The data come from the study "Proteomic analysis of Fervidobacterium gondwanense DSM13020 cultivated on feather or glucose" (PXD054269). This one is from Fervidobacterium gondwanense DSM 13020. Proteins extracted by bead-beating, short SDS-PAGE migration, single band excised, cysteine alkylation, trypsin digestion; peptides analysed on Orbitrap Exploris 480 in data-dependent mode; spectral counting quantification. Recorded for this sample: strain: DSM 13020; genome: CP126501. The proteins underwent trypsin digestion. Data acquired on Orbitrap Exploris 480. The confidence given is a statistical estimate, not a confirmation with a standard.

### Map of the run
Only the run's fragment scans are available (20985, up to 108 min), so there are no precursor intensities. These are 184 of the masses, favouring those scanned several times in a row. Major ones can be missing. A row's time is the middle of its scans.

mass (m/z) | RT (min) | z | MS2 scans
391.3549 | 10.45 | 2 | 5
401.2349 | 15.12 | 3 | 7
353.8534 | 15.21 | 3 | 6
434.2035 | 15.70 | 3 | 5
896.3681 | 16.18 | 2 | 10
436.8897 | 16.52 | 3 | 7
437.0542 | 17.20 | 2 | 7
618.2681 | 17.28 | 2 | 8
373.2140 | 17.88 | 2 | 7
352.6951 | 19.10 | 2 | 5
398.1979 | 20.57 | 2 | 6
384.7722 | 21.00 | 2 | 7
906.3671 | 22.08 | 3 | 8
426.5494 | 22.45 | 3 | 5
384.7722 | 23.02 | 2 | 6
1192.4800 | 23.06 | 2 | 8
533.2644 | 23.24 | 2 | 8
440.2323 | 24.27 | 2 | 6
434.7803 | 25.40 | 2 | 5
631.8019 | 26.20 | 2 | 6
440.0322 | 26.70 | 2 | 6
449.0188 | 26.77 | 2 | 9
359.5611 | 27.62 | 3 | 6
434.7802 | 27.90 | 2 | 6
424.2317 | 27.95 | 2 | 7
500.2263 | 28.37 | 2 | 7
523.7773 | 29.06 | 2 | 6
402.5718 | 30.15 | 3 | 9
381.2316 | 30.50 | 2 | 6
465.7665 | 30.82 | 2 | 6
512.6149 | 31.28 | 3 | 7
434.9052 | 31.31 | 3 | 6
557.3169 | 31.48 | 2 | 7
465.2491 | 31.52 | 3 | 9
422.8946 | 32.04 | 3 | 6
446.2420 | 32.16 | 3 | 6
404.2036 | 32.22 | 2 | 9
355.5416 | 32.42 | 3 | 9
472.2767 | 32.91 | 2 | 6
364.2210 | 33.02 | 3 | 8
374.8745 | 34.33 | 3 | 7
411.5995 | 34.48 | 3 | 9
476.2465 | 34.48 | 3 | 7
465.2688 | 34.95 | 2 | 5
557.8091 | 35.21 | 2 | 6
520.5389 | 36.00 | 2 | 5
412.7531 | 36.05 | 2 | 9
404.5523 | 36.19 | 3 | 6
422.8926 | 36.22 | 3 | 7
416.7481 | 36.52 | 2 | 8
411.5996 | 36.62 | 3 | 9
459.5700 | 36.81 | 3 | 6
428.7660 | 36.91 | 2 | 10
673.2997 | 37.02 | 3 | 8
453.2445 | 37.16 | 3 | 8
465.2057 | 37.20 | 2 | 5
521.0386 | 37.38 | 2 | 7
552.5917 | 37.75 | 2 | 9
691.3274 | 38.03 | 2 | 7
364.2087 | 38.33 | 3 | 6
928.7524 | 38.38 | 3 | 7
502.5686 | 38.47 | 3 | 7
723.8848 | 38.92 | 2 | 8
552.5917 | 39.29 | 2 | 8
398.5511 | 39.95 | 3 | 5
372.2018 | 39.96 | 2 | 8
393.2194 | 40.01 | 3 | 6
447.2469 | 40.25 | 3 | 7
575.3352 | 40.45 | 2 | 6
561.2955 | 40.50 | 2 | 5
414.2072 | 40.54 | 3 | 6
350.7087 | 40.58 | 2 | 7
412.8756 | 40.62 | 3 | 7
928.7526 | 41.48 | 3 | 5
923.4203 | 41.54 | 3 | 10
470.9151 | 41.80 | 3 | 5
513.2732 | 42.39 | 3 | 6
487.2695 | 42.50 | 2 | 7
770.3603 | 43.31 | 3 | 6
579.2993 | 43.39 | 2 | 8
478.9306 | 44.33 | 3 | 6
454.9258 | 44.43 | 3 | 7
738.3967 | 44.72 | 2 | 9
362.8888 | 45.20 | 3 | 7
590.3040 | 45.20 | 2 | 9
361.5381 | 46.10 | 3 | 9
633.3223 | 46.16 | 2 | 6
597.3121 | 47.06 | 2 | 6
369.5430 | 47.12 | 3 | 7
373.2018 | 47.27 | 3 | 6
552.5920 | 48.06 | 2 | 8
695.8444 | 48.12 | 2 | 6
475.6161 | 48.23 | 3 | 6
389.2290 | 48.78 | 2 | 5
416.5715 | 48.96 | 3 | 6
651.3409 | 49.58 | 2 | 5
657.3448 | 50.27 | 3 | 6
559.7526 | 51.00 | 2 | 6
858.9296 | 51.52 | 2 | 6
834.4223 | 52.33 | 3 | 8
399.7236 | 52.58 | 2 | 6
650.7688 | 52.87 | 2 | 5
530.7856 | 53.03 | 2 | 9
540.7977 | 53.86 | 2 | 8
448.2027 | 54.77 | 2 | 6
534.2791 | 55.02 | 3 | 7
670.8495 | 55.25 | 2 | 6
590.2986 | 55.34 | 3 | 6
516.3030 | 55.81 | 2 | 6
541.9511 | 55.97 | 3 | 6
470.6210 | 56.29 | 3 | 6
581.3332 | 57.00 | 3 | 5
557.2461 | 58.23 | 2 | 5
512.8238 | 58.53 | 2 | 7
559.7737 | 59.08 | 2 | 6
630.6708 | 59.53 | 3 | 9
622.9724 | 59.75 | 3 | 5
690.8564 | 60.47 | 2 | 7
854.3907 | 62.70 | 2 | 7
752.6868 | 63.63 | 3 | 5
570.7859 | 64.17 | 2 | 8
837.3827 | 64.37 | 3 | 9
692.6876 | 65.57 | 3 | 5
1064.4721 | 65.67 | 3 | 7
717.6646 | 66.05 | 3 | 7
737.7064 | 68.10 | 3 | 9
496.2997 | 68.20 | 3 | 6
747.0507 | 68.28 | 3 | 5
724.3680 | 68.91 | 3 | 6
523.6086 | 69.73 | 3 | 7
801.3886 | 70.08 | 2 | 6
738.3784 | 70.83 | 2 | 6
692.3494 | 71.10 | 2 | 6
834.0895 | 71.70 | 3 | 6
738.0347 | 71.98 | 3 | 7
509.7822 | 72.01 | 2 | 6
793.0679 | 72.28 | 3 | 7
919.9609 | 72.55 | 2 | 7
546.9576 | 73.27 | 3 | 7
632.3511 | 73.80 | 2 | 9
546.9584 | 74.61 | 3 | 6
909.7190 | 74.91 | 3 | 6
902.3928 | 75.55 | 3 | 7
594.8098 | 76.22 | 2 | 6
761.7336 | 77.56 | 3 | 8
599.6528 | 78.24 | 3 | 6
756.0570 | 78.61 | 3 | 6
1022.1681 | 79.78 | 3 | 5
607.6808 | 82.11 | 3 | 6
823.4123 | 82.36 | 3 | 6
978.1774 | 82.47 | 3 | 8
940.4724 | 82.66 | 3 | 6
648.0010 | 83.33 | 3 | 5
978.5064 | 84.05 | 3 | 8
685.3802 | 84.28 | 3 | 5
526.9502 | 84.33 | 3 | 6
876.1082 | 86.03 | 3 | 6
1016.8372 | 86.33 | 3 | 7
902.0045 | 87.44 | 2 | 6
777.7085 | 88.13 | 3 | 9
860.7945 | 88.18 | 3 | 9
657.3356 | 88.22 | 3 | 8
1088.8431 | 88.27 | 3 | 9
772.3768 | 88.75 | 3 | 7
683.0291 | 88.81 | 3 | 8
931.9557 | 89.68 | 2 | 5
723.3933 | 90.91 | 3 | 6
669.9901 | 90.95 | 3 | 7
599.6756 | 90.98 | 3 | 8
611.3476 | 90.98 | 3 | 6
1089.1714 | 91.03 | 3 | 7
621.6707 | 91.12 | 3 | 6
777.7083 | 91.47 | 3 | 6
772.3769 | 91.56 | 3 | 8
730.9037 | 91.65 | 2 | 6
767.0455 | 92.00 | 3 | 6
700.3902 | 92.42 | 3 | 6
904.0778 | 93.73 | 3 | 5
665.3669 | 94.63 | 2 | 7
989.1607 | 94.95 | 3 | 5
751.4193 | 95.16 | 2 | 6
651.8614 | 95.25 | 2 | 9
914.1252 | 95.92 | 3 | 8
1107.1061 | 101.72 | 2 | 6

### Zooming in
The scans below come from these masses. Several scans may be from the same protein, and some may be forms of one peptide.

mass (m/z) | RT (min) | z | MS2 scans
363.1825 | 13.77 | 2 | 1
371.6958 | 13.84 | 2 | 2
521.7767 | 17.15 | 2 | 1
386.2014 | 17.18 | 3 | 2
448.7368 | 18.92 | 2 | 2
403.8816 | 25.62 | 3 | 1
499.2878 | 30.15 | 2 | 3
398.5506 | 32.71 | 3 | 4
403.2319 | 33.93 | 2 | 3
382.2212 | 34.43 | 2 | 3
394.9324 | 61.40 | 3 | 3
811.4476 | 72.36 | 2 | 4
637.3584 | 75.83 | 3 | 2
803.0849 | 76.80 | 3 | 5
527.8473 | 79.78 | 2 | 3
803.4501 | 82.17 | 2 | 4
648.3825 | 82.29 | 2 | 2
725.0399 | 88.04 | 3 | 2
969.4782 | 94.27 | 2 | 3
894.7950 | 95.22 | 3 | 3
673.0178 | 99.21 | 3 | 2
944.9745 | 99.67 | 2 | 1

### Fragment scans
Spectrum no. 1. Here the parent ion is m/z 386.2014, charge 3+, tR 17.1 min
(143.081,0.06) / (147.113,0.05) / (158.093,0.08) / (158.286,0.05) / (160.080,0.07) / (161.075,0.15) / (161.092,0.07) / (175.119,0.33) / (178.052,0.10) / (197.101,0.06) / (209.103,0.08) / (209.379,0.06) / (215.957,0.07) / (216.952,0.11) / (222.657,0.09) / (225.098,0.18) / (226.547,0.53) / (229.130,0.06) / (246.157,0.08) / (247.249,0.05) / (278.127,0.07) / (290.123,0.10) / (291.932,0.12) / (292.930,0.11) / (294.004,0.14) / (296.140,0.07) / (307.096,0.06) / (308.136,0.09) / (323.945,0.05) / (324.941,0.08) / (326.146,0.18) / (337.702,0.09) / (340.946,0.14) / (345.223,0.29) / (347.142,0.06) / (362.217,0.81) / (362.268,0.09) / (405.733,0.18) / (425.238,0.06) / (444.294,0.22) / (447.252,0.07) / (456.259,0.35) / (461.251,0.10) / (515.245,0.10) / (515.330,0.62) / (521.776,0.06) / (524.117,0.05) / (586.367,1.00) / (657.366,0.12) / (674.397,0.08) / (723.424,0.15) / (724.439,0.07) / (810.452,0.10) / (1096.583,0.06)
Interpretation: GGMTSHAAVVAR 99%
Source protein: Pyruvate, phosphate dikinase (SAMN02745226_00613, A0A1M7S7Q3)
Fragment matches: {"143.08": "AA internal", "158.09": "y1-NH3", "175.12": "y1", "209.10": "HA internal", "225.10": "SH internal", "229.13": "y2-NH3", "246.16": "y2", "308.14": "TSH-H2O internal", "326.15": "TSH internal", "345.22": "y3", "347.14": "b4", "362.22": "y7 2+", "405.73": "y8 2+", "444.29": "y4", "447.25": "y9-H2O 2+", "456.26": "y9 2+", "515.33": "y5", "521.78": "y10 2+", "586.37": "y6", "723.42": "y7", "810.45": "y8"}

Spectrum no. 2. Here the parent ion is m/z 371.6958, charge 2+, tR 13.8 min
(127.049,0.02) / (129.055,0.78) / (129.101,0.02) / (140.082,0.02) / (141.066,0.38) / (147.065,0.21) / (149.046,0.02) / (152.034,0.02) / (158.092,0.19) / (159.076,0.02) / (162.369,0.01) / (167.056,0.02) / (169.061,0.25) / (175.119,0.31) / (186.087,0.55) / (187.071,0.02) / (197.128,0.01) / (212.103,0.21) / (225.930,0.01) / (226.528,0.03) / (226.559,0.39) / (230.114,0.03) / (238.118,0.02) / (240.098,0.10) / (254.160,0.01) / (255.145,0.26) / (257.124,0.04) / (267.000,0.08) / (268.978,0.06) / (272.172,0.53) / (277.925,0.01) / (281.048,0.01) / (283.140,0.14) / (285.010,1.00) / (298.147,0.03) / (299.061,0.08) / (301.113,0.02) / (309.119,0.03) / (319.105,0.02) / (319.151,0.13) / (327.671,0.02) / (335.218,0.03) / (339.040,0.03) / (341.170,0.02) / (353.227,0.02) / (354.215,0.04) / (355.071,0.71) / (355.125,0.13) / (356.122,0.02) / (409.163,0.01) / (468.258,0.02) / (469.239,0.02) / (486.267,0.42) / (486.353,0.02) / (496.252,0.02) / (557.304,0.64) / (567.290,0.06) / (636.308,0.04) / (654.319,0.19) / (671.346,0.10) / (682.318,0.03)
Interpretation: ANADVPR 95%
Source protein: Pyruvate, phosphate dikinase (SAMN02745226_00613, A0A1M7S7Q3)
Fragment matches: {"158.09": "a2", "159.08": "AD-CO internal", "169.06": "b2-NH3", "175.12": "y1", "186.09": "b2", "187.07": "AD internal", "197.13": "VP internal", "240.10": "b3-NH3", "254.16": "y2-H2O", "255.15": "y2-NH3", "257.12": "b3", "272.17": "y2", "301.11": "NAD internal", "353.23": "y3-H2O", "354.22": "y3-NH3", "355.13": "b4-NH3", "468.26": "y4-H2O", "469.24": "y4-NH3", "486.27": "y4", "557.30": "y5", "654.32": "y6-NH3", "671.35": "y6"}

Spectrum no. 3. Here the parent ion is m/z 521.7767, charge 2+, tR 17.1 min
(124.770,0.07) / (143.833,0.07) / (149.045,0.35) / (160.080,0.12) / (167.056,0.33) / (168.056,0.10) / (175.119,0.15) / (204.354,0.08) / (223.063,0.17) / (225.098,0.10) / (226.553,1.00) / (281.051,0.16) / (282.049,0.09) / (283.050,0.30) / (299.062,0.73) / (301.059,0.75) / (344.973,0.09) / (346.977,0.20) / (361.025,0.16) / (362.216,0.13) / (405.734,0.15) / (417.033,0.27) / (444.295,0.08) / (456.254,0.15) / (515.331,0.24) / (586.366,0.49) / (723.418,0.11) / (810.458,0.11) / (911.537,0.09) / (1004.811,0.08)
Relative to scan 1, this peptide measures about 114.04 Da lighter. Recurring here: scan 1's y4, y5, y6, y7, y7 2+, y8, y8 2+ and y9 2+.
Interpretation: MTSHAAVVAR 99%
Source protein: Pyruvate, phosphate dikinase (SAMN02745226_00613, A0A1M7S7Q3)
Fragment matches: {"175.12": "y1", "362.22": "y7 2+", "405.73": "y8 2+", "444.30": "y4", "456.25": "y9 2+", "515.33": "y5", "586.37": "y6", "723.42": "y7", "810.46": "y8"}

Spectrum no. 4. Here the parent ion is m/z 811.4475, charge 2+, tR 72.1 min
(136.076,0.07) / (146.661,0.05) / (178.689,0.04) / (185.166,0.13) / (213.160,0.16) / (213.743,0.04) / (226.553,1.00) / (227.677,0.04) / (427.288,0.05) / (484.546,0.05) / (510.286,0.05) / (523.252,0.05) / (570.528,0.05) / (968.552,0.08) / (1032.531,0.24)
Interpretation: LVITYPEIAVM(+15.99)QTK 90%
Source protein: Pyruvate, phosphate dikinase (SAMN02745226_00613, A0A1M7S7Q3)
Fragment matches: {"136.08": "Y immonium", "185.17": "a2", "213.16": "b2", "427.29": "b4", "523.25": "y4", "1032.53": "y9"}

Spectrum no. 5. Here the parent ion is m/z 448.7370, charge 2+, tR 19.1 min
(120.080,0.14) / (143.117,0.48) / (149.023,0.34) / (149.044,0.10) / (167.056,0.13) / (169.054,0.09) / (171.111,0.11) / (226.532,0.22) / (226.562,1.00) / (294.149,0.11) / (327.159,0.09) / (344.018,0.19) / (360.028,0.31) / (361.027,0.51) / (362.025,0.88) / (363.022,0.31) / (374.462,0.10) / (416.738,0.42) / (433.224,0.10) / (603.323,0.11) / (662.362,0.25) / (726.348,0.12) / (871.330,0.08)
Interpretation: GLFREM(+15.99)K 85%; or another sequence or form 15%
Source protein: Pyruvate, phosphate dikinase (SAMN02745226_00613, A0A1M7S7Q3)
Fragment matches: {"120.08": "F immonium", "143.12": "a2", "171.11": "b2", "294.15": "y2", "416.74": "precursor-CH4SO 2+", "603.32": "b5", "662.36": "y5-CH4SO", "726.35": "y5"}

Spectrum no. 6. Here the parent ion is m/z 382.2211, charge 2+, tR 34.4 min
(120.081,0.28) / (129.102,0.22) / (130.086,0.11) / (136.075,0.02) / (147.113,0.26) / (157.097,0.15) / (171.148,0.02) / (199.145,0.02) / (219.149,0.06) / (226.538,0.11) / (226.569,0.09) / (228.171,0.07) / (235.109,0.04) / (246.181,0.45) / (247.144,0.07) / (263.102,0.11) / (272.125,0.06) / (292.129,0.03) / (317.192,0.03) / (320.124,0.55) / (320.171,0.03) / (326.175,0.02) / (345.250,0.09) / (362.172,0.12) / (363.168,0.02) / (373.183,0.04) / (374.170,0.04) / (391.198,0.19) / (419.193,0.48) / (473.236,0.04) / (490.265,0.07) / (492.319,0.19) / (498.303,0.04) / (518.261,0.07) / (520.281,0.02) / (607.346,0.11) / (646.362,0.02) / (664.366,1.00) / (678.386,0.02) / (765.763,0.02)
Interpretation: VGDFVVK 99%
Source protein: Pyruvate, phosphate dikinase (SAMN02745226_00613, A0A1M7S7Q3)
Fragment matches: {"120.08": "F immonium", "129.10": "a2", "130.09": "y1-NH3", "147.11": "y1", "157.10": "b2", "171.15": "VV-CO internal", "199.15": "VV internal", "219.15": "FV-CO internal", "228.17": "y2-H2O", "235.11": "DF-CO internal", "246.18": "y2", "247.14": "FV internal", "263.10": "DF internal", "272.13": "b3", "320.12": "GDF internal", "345.25": "y3", "362.17": "DFV internal", "391.20": "a4", "419.19": "b4", "490.27": "a5", "492.32": "y4", "518.26": "b5", "607.35": "y5", "646.36": "y6-H2O", "664.37": "y6"}

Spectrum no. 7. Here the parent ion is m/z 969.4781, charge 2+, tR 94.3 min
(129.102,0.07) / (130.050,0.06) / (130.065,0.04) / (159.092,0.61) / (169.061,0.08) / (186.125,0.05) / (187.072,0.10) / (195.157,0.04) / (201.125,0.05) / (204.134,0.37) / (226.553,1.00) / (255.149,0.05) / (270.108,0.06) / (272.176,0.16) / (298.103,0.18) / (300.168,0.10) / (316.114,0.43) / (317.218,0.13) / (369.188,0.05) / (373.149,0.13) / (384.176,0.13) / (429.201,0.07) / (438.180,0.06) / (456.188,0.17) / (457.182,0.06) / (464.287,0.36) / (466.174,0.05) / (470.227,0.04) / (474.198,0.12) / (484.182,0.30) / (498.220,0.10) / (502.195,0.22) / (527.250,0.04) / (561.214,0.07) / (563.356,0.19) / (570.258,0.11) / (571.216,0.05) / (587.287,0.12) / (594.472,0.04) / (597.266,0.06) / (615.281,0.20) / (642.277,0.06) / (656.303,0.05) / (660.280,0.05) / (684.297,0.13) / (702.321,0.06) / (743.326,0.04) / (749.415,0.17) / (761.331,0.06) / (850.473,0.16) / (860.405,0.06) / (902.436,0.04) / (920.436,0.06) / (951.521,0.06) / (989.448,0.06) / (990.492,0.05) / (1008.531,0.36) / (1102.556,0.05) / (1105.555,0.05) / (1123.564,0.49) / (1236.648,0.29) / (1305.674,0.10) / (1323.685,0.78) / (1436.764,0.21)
Interpretation: EGEWLSIDGTTGEVFLGK 99%
Source protein: Pyruvate, phosphate dikinase (SAMN02745226_00613, A0A1M7S7Q3)
Fragment matches: {"129.10": "y1-H2O", "159.09": "W immonium", "169.06": "b2-H2O", "186.13": "y2-H2O", "187.07": "b2", "201.13": "LS internal", "204.13": "y2", "298.10": "b3-H2O", "316.11": "b3", "317.22": "y3", "373.15": "GEW internal", "464.29": "y4", "474.20": "a4", "484.18": "b4-H2O", "502.20": "b4", "563.36": "y5", "587.29": "a5", "597.27": "b5-H2O", "615.28": "b5", "684.30": "b6-H2O", "749.42": "y7", "850.47": "y8", "951.52": "y9", "1008.53": "y10", "1105.56": "y11-H2O", "1123.56": "y11", "1236.65": "y12", "1305.67": "y13-H2O", "1323.69": "y13", "1436.76": "y14"}

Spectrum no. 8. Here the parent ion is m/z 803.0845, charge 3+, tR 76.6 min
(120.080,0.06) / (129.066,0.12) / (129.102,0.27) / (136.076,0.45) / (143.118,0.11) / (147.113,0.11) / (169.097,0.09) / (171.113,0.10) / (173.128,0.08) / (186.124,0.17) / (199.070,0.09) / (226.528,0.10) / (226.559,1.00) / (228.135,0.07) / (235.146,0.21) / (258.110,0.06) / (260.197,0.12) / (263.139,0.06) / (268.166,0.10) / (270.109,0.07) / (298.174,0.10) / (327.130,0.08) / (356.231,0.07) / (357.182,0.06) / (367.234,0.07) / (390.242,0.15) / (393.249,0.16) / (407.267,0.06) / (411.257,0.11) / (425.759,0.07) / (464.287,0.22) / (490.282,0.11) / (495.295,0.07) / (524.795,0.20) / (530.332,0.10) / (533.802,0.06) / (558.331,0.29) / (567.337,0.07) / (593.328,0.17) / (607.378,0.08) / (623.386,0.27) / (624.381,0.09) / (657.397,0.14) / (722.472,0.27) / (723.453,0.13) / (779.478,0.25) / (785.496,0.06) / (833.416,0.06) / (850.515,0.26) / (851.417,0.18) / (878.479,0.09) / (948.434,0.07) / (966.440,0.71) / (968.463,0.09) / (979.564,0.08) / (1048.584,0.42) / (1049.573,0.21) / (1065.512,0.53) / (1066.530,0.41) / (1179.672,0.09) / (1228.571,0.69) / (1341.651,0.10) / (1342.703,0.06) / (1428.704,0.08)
Interpretation: GLGKPAVVGAESIYVDEEEGFLK 99%
Source protein: Pyruvate, phosphate dikinase (SAMN02745226_00613, A0A1M7S7Q3)
Fragment matches: {"120.08": "F immonium", "129.07": "GA internal", "129.10": "y1-H2O", "136.08": "Y immonium", "143.12": "a2", "147.11": "y1", "169.10": "PA internal", "171.11": "b2", "186.12": "GK internal", "228.14": "b3", "235.15": "YV-CO internal", "258.11": "GAE internal", "260.20": "y2", "263.14": "YV internal", "268.17": "PAV internal", "356.23": "b4", "367.23": "PAVV internal", "390.24": "b9 2+", "407.27": "y3", "425.76": "b10 2+", "464.29": "y4", "490.28": "b11 2+", "495.30": "PAVVGA internal", "524.80": "b12-H2O 2+", "533.80": "b12 2+", "593.33": "y5", "623.39": "b7", "779.48": "b9", "833.42": "y7-H2O", "850.52": "b10", "851.42": "y7", "948.43": "y8-H2O", "966.44": "y8", "979.56": "b11", "1048.58": "b12-H2O", "1049.57": "b12-NH3", "1065.51": "y9", "1179.67": "b13", "1228.57": "y10", "1341.65": "y11", "1428.70": "y12"}

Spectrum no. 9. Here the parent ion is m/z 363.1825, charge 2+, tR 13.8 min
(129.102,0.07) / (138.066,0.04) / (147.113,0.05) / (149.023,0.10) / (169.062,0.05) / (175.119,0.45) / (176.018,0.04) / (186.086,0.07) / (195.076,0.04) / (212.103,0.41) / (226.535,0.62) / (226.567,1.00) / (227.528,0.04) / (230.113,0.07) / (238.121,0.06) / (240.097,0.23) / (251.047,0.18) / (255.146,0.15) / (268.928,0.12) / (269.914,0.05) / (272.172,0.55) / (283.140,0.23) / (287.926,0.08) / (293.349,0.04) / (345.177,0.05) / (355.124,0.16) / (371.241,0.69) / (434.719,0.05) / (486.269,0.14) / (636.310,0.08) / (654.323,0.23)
Against scan 2, this peptide measures about 17.03 Da lighter. The peaks in common include scan 2's y1, y2 and y4. Moved by the same mass: scan 2's b2 to 169.06, b3 to 240.10, y6 to 654.32.
Interpretation: AN(-17.03)ADVPR 70%; or another sequence or form 30%
Source protein: Pyruvate, phosphate dikinase (SAMN02745226_00613, A0A1M7S7Q3), if the peptide is right
Fragment matches: {"169.06": "b2", "175.12": "y1", "212.10": "a3", "240.10": "b3", "255.15": "y2-NH3", "272.17": "y2", "355.12": "b4", "371.24": "y3", "486.27": "y4", "636.31": "y6-H2O", "654.32": "y6"}

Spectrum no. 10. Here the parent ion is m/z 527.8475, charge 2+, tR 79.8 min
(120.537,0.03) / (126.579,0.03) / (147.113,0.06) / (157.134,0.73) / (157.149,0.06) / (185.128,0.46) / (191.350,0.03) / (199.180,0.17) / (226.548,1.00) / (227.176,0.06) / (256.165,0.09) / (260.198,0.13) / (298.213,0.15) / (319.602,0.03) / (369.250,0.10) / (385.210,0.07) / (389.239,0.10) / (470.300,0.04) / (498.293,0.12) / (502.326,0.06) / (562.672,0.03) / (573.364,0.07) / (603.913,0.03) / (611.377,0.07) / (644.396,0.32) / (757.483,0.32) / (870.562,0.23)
Interpretation: AIILAAIELK 99%
Source protein: Pyruvate, phosphate dikinase (SAMN02745226_00613, A0A1M7S7Q3)
Fragment matches: {"147.11": "y1", "157.13": "a2", "185.13": "b2", "199.18": "II-CO internal", "227.18": "II internal", "256.17": "LAA internal", "260.20": "y2", "298.21": "b3", "369.25": "ILAA internal", "385.21": "AAIE internal", "389.24": "y3", "502.33": "y4", "573.36": "y5", "644.40": "y6", "757.48": "y7", "870.56": "y8"}

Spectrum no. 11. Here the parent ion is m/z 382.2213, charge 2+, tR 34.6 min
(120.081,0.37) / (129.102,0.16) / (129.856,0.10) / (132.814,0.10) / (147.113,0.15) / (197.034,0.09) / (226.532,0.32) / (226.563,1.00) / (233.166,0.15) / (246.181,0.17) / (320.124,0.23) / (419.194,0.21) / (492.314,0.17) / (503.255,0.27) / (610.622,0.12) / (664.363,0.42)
Same precursor as scan 6 and at about the same time. Recurring here: scan 6's b4, y1, y2, y4 and y6.
Interpretation: VGDFVVK 99%
Source protein: Pyruvate, phosphate dikinase (SAMN02745226_00613, A0A1M7S7Q3)
Fragment matches: {"120.08": "F immonium", "129.10": "a2", "147.11": "y1", "246.18": "y2", "320.12": "GDF internal", "419.19": "b4", "492.31": "y4", "664.36": "y6"}

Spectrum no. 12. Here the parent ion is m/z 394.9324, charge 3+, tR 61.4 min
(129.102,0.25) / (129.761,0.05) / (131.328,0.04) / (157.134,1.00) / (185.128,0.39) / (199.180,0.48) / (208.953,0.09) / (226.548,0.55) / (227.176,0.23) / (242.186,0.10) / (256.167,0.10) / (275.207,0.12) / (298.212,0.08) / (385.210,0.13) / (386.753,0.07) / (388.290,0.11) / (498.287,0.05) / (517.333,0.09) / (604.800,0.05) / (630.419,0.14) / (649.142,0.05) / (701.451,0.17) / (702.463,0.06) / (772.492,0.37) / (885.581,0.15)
Compared with scan 10, the neutral mass is about 128.09 Da heavier. Shared peaks include that scan's b2 and b3. Moved by the same mass: that scan's y1 to 275.21 (y2 here), y2 to 388.29 (y3 here), y3 to 517.33 (y4 here), y4 to 630.42 (y5 here), y5 to 701.45 (y6 here).
Interpretation: AIILAAIELKK 99%
Source protein: Pyruvate, phosphate dikinase (SAMN02745226_00613, A0A1M7S7Q3)
Fragment matches: {"129.10": "y1-H2O", "157.13": "a2", "185.13": "b2", "199.18": "II-CO internal", "227.18": "II internal", "242.19": "LK internal", "256.17": "LAA internal", "275.21": "y2", "298.21": "b3", "385.21": "AAIE internal", "386.75": "y7 2+", "388.29": "y3", "517.33": "y4", "630.42": "y5", "701.45": "y6", "772.49": "y7", "885.58": "y8"}

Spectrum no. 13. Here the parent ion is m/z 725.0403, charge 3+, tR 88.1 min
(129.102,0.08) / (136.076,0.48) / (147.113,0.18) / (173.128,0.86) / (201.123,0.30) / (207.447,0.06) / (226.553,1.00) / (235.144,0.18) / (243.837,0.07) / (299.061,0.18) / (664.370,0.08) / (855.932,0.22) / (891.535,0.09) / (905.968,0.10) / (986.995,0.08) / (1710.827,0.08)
Interpretation: SIYVDEEEGFLKVGDFVVK 90%
Source protein: Pyruvate, phosphate dikinase (SAMN02745226_00613, A0A1M7S7Q3)
Fragment matches: {"129.10": "y1-H2O", "136.08": "Y immonium", "147.11": "y1", "173.13": "y3 2+", "201.12": "b2", "664.37": "y6", "855.93": "y15 2+", "891.54": "y8", "987.00": "y17 2+", "1710.83": "y15"}

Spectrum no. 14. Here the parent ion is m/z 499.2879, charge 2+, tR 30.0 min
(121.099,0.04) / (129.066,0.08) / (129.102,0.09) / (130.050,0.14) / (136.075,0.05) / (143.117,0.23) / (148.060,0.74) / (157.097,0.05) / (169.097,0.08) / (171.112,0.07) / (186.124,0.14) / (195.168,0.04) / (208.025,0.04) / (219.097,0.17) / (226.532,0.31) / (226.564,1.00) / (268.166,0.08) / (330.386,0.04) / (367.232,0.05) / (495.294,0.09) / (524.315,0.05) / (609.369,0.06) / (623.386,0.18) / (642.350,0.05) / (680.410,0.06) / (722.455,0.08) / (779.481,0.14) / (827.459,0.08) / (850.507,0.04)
Against scan 8, the neutral mass is about 1409.67 Da lighter. Shared peaks include that scan's b2, b7, b9 and b10.
Interpretation: GLGKPAVVGAE 99%
Source protein: Pyruvate, phosphate dikinase (SAMN02745226_00613, A0A1M7S7Q3)
Fragment matches: {"129.07": "GA internal", "129.10": "VG-CO internal", "130.05": "y1-H2O", "143.12": "a2", "148.06": "y1", "157.10": "VG internal", "169.10": "PA internal", "171.11": "b2", "186.12": "GK internal", "219.10": "y2", "268.17": "PAV internal", "367.23": "PAVV internal", "495.29": "PAVVGA internal", "524.32": "b6", "623.39": "b7", "642.35": "y7", "722.46": "b8", "779.48": "b9", "827.46": "y9", "850.51": "b10"}

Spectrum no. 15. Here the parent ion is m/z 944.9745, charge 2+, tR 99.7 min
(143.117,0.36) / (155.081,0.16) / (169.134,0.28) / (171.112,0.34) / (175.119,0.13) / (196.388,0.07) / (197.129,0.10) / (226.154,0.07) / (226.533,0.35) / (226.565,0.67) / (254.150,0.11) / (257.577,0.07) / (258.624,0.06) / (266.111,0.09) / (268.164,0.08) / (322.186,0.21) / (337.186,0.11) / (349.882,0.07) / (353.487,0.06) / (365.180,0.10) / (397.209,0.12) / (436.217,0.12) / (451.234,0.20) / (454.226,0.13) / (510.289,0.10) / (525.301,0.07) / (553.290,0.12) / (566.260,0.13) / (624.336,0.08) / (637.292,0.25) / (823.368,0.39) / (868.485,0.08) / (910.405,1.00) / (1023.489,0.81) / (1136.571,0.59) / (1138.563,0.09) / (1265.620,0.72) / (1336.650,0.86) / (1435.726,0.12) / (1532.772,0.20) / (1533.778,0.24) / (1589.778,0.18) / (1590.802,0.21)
Interpretation: GLEGPVAELLSWADEFR 99%
Source protein: Pyruvate, phosphate dikinase (SAMN02745226_00613, A0A1M7S7Q3)
Fragment matches: {"143.12": "a2", "155.08": "GP internal", "169.13": "PV-CO internal", "171.11": "b2", "175.12": "y1", "197.13": "PV internal", "254.15": "GPV internal", "268.16": "PVA internal", "322.19": "y2", "397.21": "LEGP internal", "436.22": "b5-H2O", "451.23": "y3", "454.23": "b5", "510.29": "PVAEL internal", "525.30": "a6", "553.29": "b6", "566.26": "y4", "624.34": "b7", "637.29": "y5", "823.37": "y6", "910.41": "y7", "1023.49": "y8", "1136.57": "y9", "1265.62": "y10", "1336.65": "y11", "1435.73": "y12", "1532.77": "y13", "1533.78": "y13 M+1", "1589.78": "y14"}

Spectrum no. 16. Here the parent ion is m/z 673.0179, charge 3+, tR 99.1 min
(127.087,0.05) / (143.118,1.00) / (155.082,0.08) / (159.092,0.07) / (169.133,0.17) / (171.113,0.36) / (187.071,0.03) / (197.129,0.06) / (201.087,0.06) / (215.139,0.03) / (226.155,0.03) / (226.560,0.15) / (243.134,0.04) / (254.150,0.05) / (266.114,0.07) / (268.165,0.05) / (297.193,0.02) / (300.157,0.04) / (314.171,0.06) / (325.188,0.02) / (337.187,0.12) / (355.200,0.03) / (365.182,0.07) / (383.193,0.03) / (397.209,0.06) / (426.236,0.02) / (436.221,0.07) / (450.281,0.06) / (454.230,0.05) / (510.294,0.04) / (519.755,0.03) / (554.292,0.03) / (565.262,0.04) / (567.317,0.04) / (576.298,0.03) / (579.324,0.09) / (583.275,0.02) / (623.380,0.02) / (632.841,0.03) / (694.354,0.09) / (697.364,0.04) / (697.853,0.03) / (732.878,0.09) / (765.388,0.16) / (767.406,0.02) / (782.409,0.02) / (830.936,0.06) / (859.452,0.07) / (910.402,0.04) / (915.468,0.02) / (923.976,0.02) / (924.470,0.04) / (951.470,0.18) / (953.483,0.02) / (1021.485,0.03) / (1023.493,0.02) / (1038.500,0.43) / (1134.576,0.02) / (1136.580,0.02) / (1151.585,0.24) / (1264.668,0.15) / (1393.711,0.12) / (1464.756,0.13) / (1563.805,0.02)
Relative to scan 15, this peptide measures about 128.10 Da heavier. The peaks in common include that scan's b2 and b5. Moved by the same mass: that scan's y2 to 450.28 (y3 here), y3 to 579.32 (y4 here), y4 to 694.35 (y5 here), y5 to 765.39 (y6 here), y6 to 951.47 (y7 here).
Interpretation: GLEGPVAELLSWADEFRK 99%
Source protein: Pyruvate, phosphate dikinase (SAMN02745226_00613, A0A1M7S7Q3)
Fragment matches: {"127.09": "GP-CO internal", "143.12": "a2", "155.08": "GP internal", "159.09": "W immonium", "169.13": "PV-CO internal", "171.11": "b2", "187.07": "EG internal", "197.13": "PV internal", "201.09": "AE internal", "215.14": "LE-CO internal", "243.13": "LE internal", "254.15": "GPV internal", "268.17": "PVA internal", "300.16": "b3", "314.17": "AEL internal", "325.19": "GPVA internal", "383.19": "y6 2+", "397.21": "LEGP internal", "426.24": "a5", "436.22": "b5-H2O", "450.28": "y3", "454.23": "b5", "510.29": "PVAEL internal", "519.76": "y8 2+", "576.30": "y9 2+", "579.32": "y4", "623.38": "PVAELL internal", "632.84": "y10 2+", "694.35": "y5", "697.36": "y11 2+", "732.88": "y12 2+", "765.39": "y6", "782.41": "y13 2+", "830.94": "y14 2+", "859.45": "y15 2+", "915.47": "y16-NH3 2+", "923.98": "y16 2+", "924.47": "y16 2+ M+1", "951.47": "y7", "1021.49": "y8-NH3", "1038.50": "y8", "1134.58": "y9-NH3", "1151.59": "y9", "1264.67": "y10", "1393.71": "y11", "1464.76": "y12", "1563.81": "y13"}

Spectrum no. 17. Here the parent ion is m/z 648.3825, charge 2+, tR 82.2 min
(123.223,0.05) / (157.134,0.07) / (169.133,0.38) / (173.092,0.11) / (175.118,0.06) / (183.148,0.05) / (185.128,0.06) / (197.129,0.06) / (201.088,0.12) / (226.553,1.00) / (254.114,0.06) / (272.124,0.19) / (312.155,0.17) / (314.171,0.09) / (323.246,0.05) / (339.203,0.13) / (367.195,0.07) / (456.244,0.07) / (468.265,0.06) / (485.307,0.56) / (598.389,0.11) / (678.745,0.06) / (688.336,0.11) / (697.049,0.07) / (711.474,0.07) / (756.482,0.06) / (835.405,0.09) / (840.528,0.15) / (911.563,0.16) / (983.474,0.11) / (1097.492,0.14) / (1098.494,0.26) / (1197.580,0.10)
Interpretation: EAALAELLPLQK 99%
Source protein: Pyruvate, phosphate dikinase (SAMN02745226_00613, A0A1M7S7Q3)
Fragment matches: {"173.09": "a2", "201.09": "b2", "254.11": "b3-H2O", "272.12": "b3", "314.17": "LAE internal", "339.20": "PLQ internal", "367.20": "b4-H2O", "456.24": "b5", "485.31": "y4", "598.39": "y5", "711.47": "y6", "840.53": "y7", "911.56": "y8"}

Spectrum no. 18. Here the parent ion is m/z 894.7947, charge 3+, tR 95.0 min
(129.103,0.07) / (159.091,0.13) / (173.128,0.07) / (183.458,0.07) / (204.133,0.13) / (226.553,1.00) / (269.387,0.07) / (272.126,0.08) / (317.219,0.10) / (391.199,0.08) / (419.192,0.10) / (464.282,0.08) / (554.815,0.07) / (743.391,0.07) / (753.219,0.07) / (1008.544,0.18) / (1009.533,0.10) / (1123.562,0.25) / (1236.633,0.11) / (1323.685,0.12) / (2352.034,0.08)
Relative to scan 7, this peptide measures about 744.42 Da heavier. Recurring here: that scan's y2, y3, y4, y10, y11, y12 and y13.
Interpretation: VGDFVVKEGEWLSIDGTTGEVFLGK 90%
Source protein: Pyruvate, phosphate dikinase (SAMN02745226_00613, A0A1M7S7Q3)
Fragment matches: {"129.10": "a2", "159.09": "W immonium", "204.13": "y2", "272.13": "b3", "317.22": "y3", "391.20": "a4", "419.19": "b4", "464.28": "y4", "1008.54": "y10", "1123.56": "y11", "1236.63": "y12", "1323.69": "y13"}

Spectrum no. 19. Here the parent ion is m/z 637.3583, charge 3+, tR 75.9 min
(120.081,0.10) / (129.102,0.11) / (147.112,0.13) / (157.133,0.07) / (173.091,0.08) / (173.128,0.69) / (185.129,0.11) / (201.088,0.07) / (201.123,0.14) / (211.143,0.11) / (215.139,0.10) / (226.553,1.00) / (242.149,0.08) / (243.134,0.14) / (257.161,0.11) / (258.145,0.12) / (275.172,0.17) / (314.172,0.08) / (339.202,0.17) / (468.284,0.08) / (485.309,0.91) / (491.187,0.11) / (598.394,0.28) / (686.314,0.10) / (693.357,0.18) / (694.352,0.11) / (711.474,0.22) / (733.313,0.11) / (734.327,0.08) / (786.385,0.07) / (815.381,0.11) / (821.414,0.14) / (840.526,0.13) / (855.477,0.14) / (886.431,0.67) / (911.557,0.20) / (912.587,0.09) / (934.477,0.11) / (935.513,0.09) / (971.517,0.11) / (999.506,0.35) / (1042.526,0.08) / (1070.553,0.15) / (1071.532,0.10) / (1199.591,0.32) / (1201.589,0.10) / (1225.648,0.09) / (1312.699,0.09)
Against scan 17, the neutral mass is about 614.30 Da heavier. Recurring here: that scan's y4, y5, y6, y7 and y8. Moved by the same mass: scan 17's b2 to 815.38 (b7 here), b3 to 886.43 (b8 here), b5 to 1070.55 (b10 here).
Interpretation: TVEEREAALAELLPLQK 99%
Source protein: Pyruvate, phosphate dikinase (SAMN02745226_00613, A0A1M7S7Q3)
Fragment matches: {"129.10": "y1-H2O", "147.11": "y1", "157.13": "AL-CO internal", "173.09": "EA-CO internal", "173.13": "a2", "185.13": "AL internal", "201.09": "EA internal", "201.12": "b2", "211.14": "LP internal", "215.14": "EL-CO internal", "242.15": "LQ internal", "243.13": "EL internal", "257.16": "y2-H2O", "258.15": "y2-NH3", "275.17": "y2", "314.17": "LAE internal", "339.20": "PLQ internal", "468.28": "y4-NH3", "485.31": "y4", "598.39": "y5", "711.47": "y6", "815.38": "b7", "840.53": "y7", "855.48": "y15 2+", "886.43": "b8", "911.56": "y8", "971.52": "a9", "999.51": "b9", "1070.55": "b10", "1199.59": "b11", "1312.70": "b12"}

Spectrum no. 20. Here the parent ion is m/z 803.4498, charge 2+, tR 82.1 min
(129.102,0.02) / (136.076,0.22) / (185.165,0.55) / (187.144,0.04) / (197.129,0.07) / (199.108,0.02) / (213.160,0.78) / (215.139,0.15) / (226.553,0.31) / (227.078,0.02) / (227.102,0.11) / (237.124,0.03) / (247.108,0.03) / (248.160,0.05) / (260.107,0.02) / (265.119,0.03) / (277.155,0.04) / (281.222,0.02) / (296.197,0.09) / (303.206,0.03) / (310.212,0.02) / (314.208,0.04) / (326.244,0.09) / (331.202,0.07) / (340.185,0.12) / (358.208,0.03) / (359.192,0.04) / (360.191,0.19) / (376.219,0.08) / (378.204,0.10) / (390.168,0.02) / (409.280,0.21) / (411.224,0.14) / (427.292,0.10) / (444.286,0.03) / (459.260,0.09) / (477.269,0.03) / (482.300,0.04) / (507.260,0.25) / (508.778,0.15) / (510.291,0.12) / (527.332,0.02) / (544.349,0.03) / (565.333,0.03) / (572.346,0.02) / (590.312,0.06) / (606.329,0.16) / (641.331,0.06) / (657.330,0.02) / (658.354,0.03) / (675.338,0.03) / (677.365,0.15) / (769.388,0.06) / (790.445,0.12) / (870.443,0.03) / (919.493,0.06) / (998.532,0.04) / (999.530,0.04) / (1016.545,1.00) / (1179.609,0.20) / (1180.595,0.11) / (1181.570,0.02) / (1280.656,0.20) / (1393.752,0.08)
Against scan 4, the neutral mass is about 16.00 Da lighter. Recurring here: scan 4's b2 and b4. Moved by the same mass: that scan's y4 to 507.26, y9 to 1016.55.
Interpretation: LVITYPEIAVMQTK 99%
Source protein: Pyruvate, phosphate dikinase (SAMN02745226_00613, A0A1M7S7Q3)
Fragment matches: {"129.10": "y1-H2O", "136.08": "Y immonium", "185.17": "a2", "187.14": "IT-CO internal", "197.13": "IT-H2O internal", "199.11": "PE-CO internal", "213.16": "b2", "215.14": "IT internal", "227.10": "PE internal", "237.12": "TY-CO internal", "247.11": "TY-H2O internal", "248.16": "y2", "260.11": "MQ internal", "265.12": "TY internal", "296.20": "VIT-H2O internal", "314.21": "VIT internal", "326.24": "b3", "340.19": "PEI internal", "358.21": "y3-H2O", "359.19": "y3-NH3", "360.19": "ITY-H2O internal", "376.22": "y3", "378.20": "ITY internal", "390.17": "YPE internal", "409.28": "b4-H2O", "411.22": "PEIA internal", "427.29": "b4", "477.27": "VITY internal", "507.26": "y4", "508.78": "y9 2+", "510.29": "PEIAV internal", "572.35": "b5-H2O", "590.31": "y10 2+", "606.33": "y5", "641.33": "PEIAVM internal", "677.37": "y6", "790.45": "y7", "919.49": "y8", "998.53": "y9-H2O", "999.53": "y9-H2O M+1", "1016.55": "y9", "1179.61": "y10", "1280.66": "y11", "1393.75": "y12"}

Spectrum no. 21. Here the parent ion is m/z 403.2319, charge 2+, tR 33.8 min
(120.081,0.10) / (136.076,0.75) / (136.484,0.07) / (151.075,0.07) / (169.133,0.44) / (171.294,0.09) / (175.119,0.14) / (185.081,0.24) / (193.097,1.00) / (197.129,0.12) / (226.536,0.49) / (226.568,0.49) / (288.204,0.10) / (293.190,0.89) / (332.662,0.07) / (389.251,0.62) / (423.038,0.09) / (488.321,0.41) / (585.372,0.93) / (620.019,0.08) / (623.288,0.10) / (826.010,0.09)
Interpretation: GYPVTIR 99%
Source protein: Pyruvate, phosphate dikinase (SAMN02745226_00613, A0A1M7S7Q3)
Fragment matches: {"136.08": "Y immonium", "169.13": "PV-CO internal", "175.12": "y1", "193.10": "a2", "197.13": "PV internal", "288.20": "y2", "293.19": "y5 2+", "389.25": "y3", "488.32": "y4", "585.37": "y5"}

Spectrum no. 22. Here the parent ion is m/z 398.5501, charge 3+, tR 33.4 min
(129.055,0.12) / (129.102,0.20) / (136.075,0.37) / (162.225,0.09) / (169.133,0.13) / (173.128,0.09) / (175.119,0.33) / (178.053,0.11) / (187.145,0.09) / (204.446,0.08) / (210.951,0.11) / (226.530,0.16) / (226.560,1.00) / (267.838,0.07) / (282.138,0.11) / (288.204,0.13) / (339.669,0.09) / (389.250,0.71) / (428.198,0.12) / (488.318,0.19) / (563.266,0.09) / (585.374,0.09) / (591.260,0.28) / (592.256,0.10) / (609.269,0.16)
Compared with scan 21, the neutral mass is about 388.18 Da heavier. The peaks in common include scan 21's y1, y2, y3, y4 and y5.
Interpretation: EMKGYPVTIR 99%
Source protein: Pyruvate, phosphate dikinase (SAMN02745226_00613, A0A1M7S7Q3)
Fragment matches: {"136.08": "Y immonium", "175.12": "y1", "288.20": "y2", "389.25": "y3", "428.20": "b4-H2O", "488.32": "y4", "585.37": "y5", "591.26": "b5-H2O", "609.27": "b5"}

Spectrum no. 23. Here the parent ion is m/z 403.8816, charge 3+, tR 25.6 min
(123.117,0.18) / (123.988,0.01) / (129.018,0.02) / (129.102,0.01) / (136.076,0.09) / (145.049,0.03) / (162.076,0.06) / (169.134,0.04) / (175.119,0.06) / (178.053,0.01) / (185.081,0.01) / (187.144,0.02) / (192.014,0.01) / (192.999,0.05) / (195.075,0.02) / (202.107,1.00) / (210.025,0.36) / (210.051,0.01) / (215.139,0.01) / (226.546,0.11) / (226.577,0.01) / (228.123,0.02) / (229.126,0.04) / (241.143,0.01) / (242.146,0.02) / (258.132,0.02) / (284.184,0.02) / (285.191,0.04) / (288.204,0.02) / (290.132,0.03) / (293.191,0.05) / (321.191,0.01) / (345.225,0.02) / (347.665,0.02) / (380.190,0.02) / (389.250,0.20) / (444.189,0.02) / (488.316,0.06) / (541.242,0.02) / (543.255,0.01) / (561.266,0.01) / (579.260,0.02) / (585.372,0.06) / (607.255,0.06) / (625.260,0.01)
Against scan 22, the neutral mass is about 15.99 Da heavier. Recurring here: that scan's y1, y2, y3, y4 and y5. Moved by the same mass: scan 22's b5 to 625.26.
Interpretation: EM(+15.99)KGYPVTIR 99%
Source protein: Pyruvate, phosphate dikinase (SAMN02745226_00613, A0A1M7S7Q3)
Fragment matches: {"136.08": "Y immonium", "175.12": "y1", "284.18": "y5-H2O 2+", "288.20": "y2", "293.19": "y5 2+", "389.25": "y3", "444.19": "b4-H2O", "488.32": "y4", "561.27": "b5-CH4SO", "585.37": "y5", "607.26": "b5-H2O", "625.26": "b5"}

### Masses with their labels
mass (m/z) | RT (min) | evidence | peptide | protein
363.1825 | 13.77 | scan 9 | AN(-17.03)ADVPR (uncertain) | Pyruvate, phosphate dikinase (A0A1M7S7Q3), if the peptide is right
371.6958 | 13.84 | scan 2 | ANADVPR | Pyruvate, phosphate dikinase (A0A1M7S7Q3)
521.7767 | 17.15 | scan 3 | MTSHAAVVAR | Pyruvate, phosphate dikinase (A0A1M7S7Q3)
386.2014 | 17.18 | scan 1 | GGMTSHAAVVAR | Pyruvate, phosphate dikinase (A0A1M7S7Q3)
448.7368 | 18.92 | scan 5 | GLFREM(+15.99)K | Pyruvate, phosphate dikinase (A0A1M7S7Q3)
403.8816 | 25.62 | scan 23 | EM(+15.99)KGYPVTIR | Pyruvate, phosphate dikinase (A0A1M7S7Q3)
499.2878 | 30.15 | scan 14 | GLGKPAVVGAE | Pyruvate, phosphate dikinase (A0A1M7S7Q3)
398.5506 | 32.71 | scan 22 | EMKGYPVTIR | Pyruvate, phosphate dikinase (A0A1M7S7Q3)
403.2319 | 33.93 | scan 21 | GYPVTIR | Pyruvate, phosphate dikinase (A0A1M7S7Q3)
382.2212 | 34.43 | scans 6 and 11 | VGDFVVK | Pyruvate, phosphate dikinase (A0A1M7S7Q3)
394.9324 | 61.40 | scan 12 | AIILAAIELKK | Pyruvate, phosphate dikinase (A0A1M7S7Q3)
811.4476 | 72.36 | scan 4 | LVITYPEIAVM(+15.99)QTK | Pyruvate, phosphate dikinase (A0A1M7S7Q3)
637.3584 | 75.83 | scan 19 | TVEEREAALAELLPLQK | Pyruvate, phosphate dikinase (A0A1M7S7Q3)
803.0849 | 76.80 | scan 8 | GLGKPAVVGAESIYVDEEEGFLK | Pyruvate, phosphate dikinase (A0A1M7S7Q3)
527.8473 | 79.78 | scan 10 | AIILAAIELK | Pyruvate, phosphate dikinase (A0A1M7S7Q3)
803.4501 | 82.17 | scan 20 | LVITYPEIAVMQTK | Pyruvate, phosphate dikinase (A0A1M7S7Q3)
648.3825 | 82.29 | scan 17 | EAALAELLPLQK | Pyruvate, phosphate dikinase (A0A1M7S7Q3)
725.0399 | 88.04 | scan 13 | SIYVDEEEGFLKVGDFVVK | Pyruvate, phosphate dikinase (A0A1M7S7Q3)
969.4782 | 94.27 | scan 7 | EGEWLSIDGTTGEVFLGK | Pyruvate, phosphate dikinase (A0A1M7S7Q3)
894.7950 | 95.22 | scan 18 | VGDFVVKEGEWLSIDGTTGEVFLGK | Pyruvate, phosphate dikinase (A0A1M7S7Q3)
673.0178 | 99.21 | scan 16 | GLEGPVAELLSWADEFRK | Pyruvate, phosphate dikinase (A0A1M7S7Q3)
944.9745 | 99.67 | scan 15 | GLEGPVAELLSWADEFR | Pyruvate, phosphate dikinase (A0A1M7S7Q3)

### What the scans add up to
- Scans 1, 2, 3, 4, 5, 6, 7, 8, 10, 11, 12, 13, 14, 15, 16, 17, 18, 19, 20, 21, 22 and 23: 19 peptides of Pyruvate, phosphate dikinase (SAMN02745226_00613, A0A1M7S7Q3). These scans cover residues 455-514, 522-539, 544-550, 589-605, 610-623 and 675-699 of its 881 residues. Scan 9 may belong here too.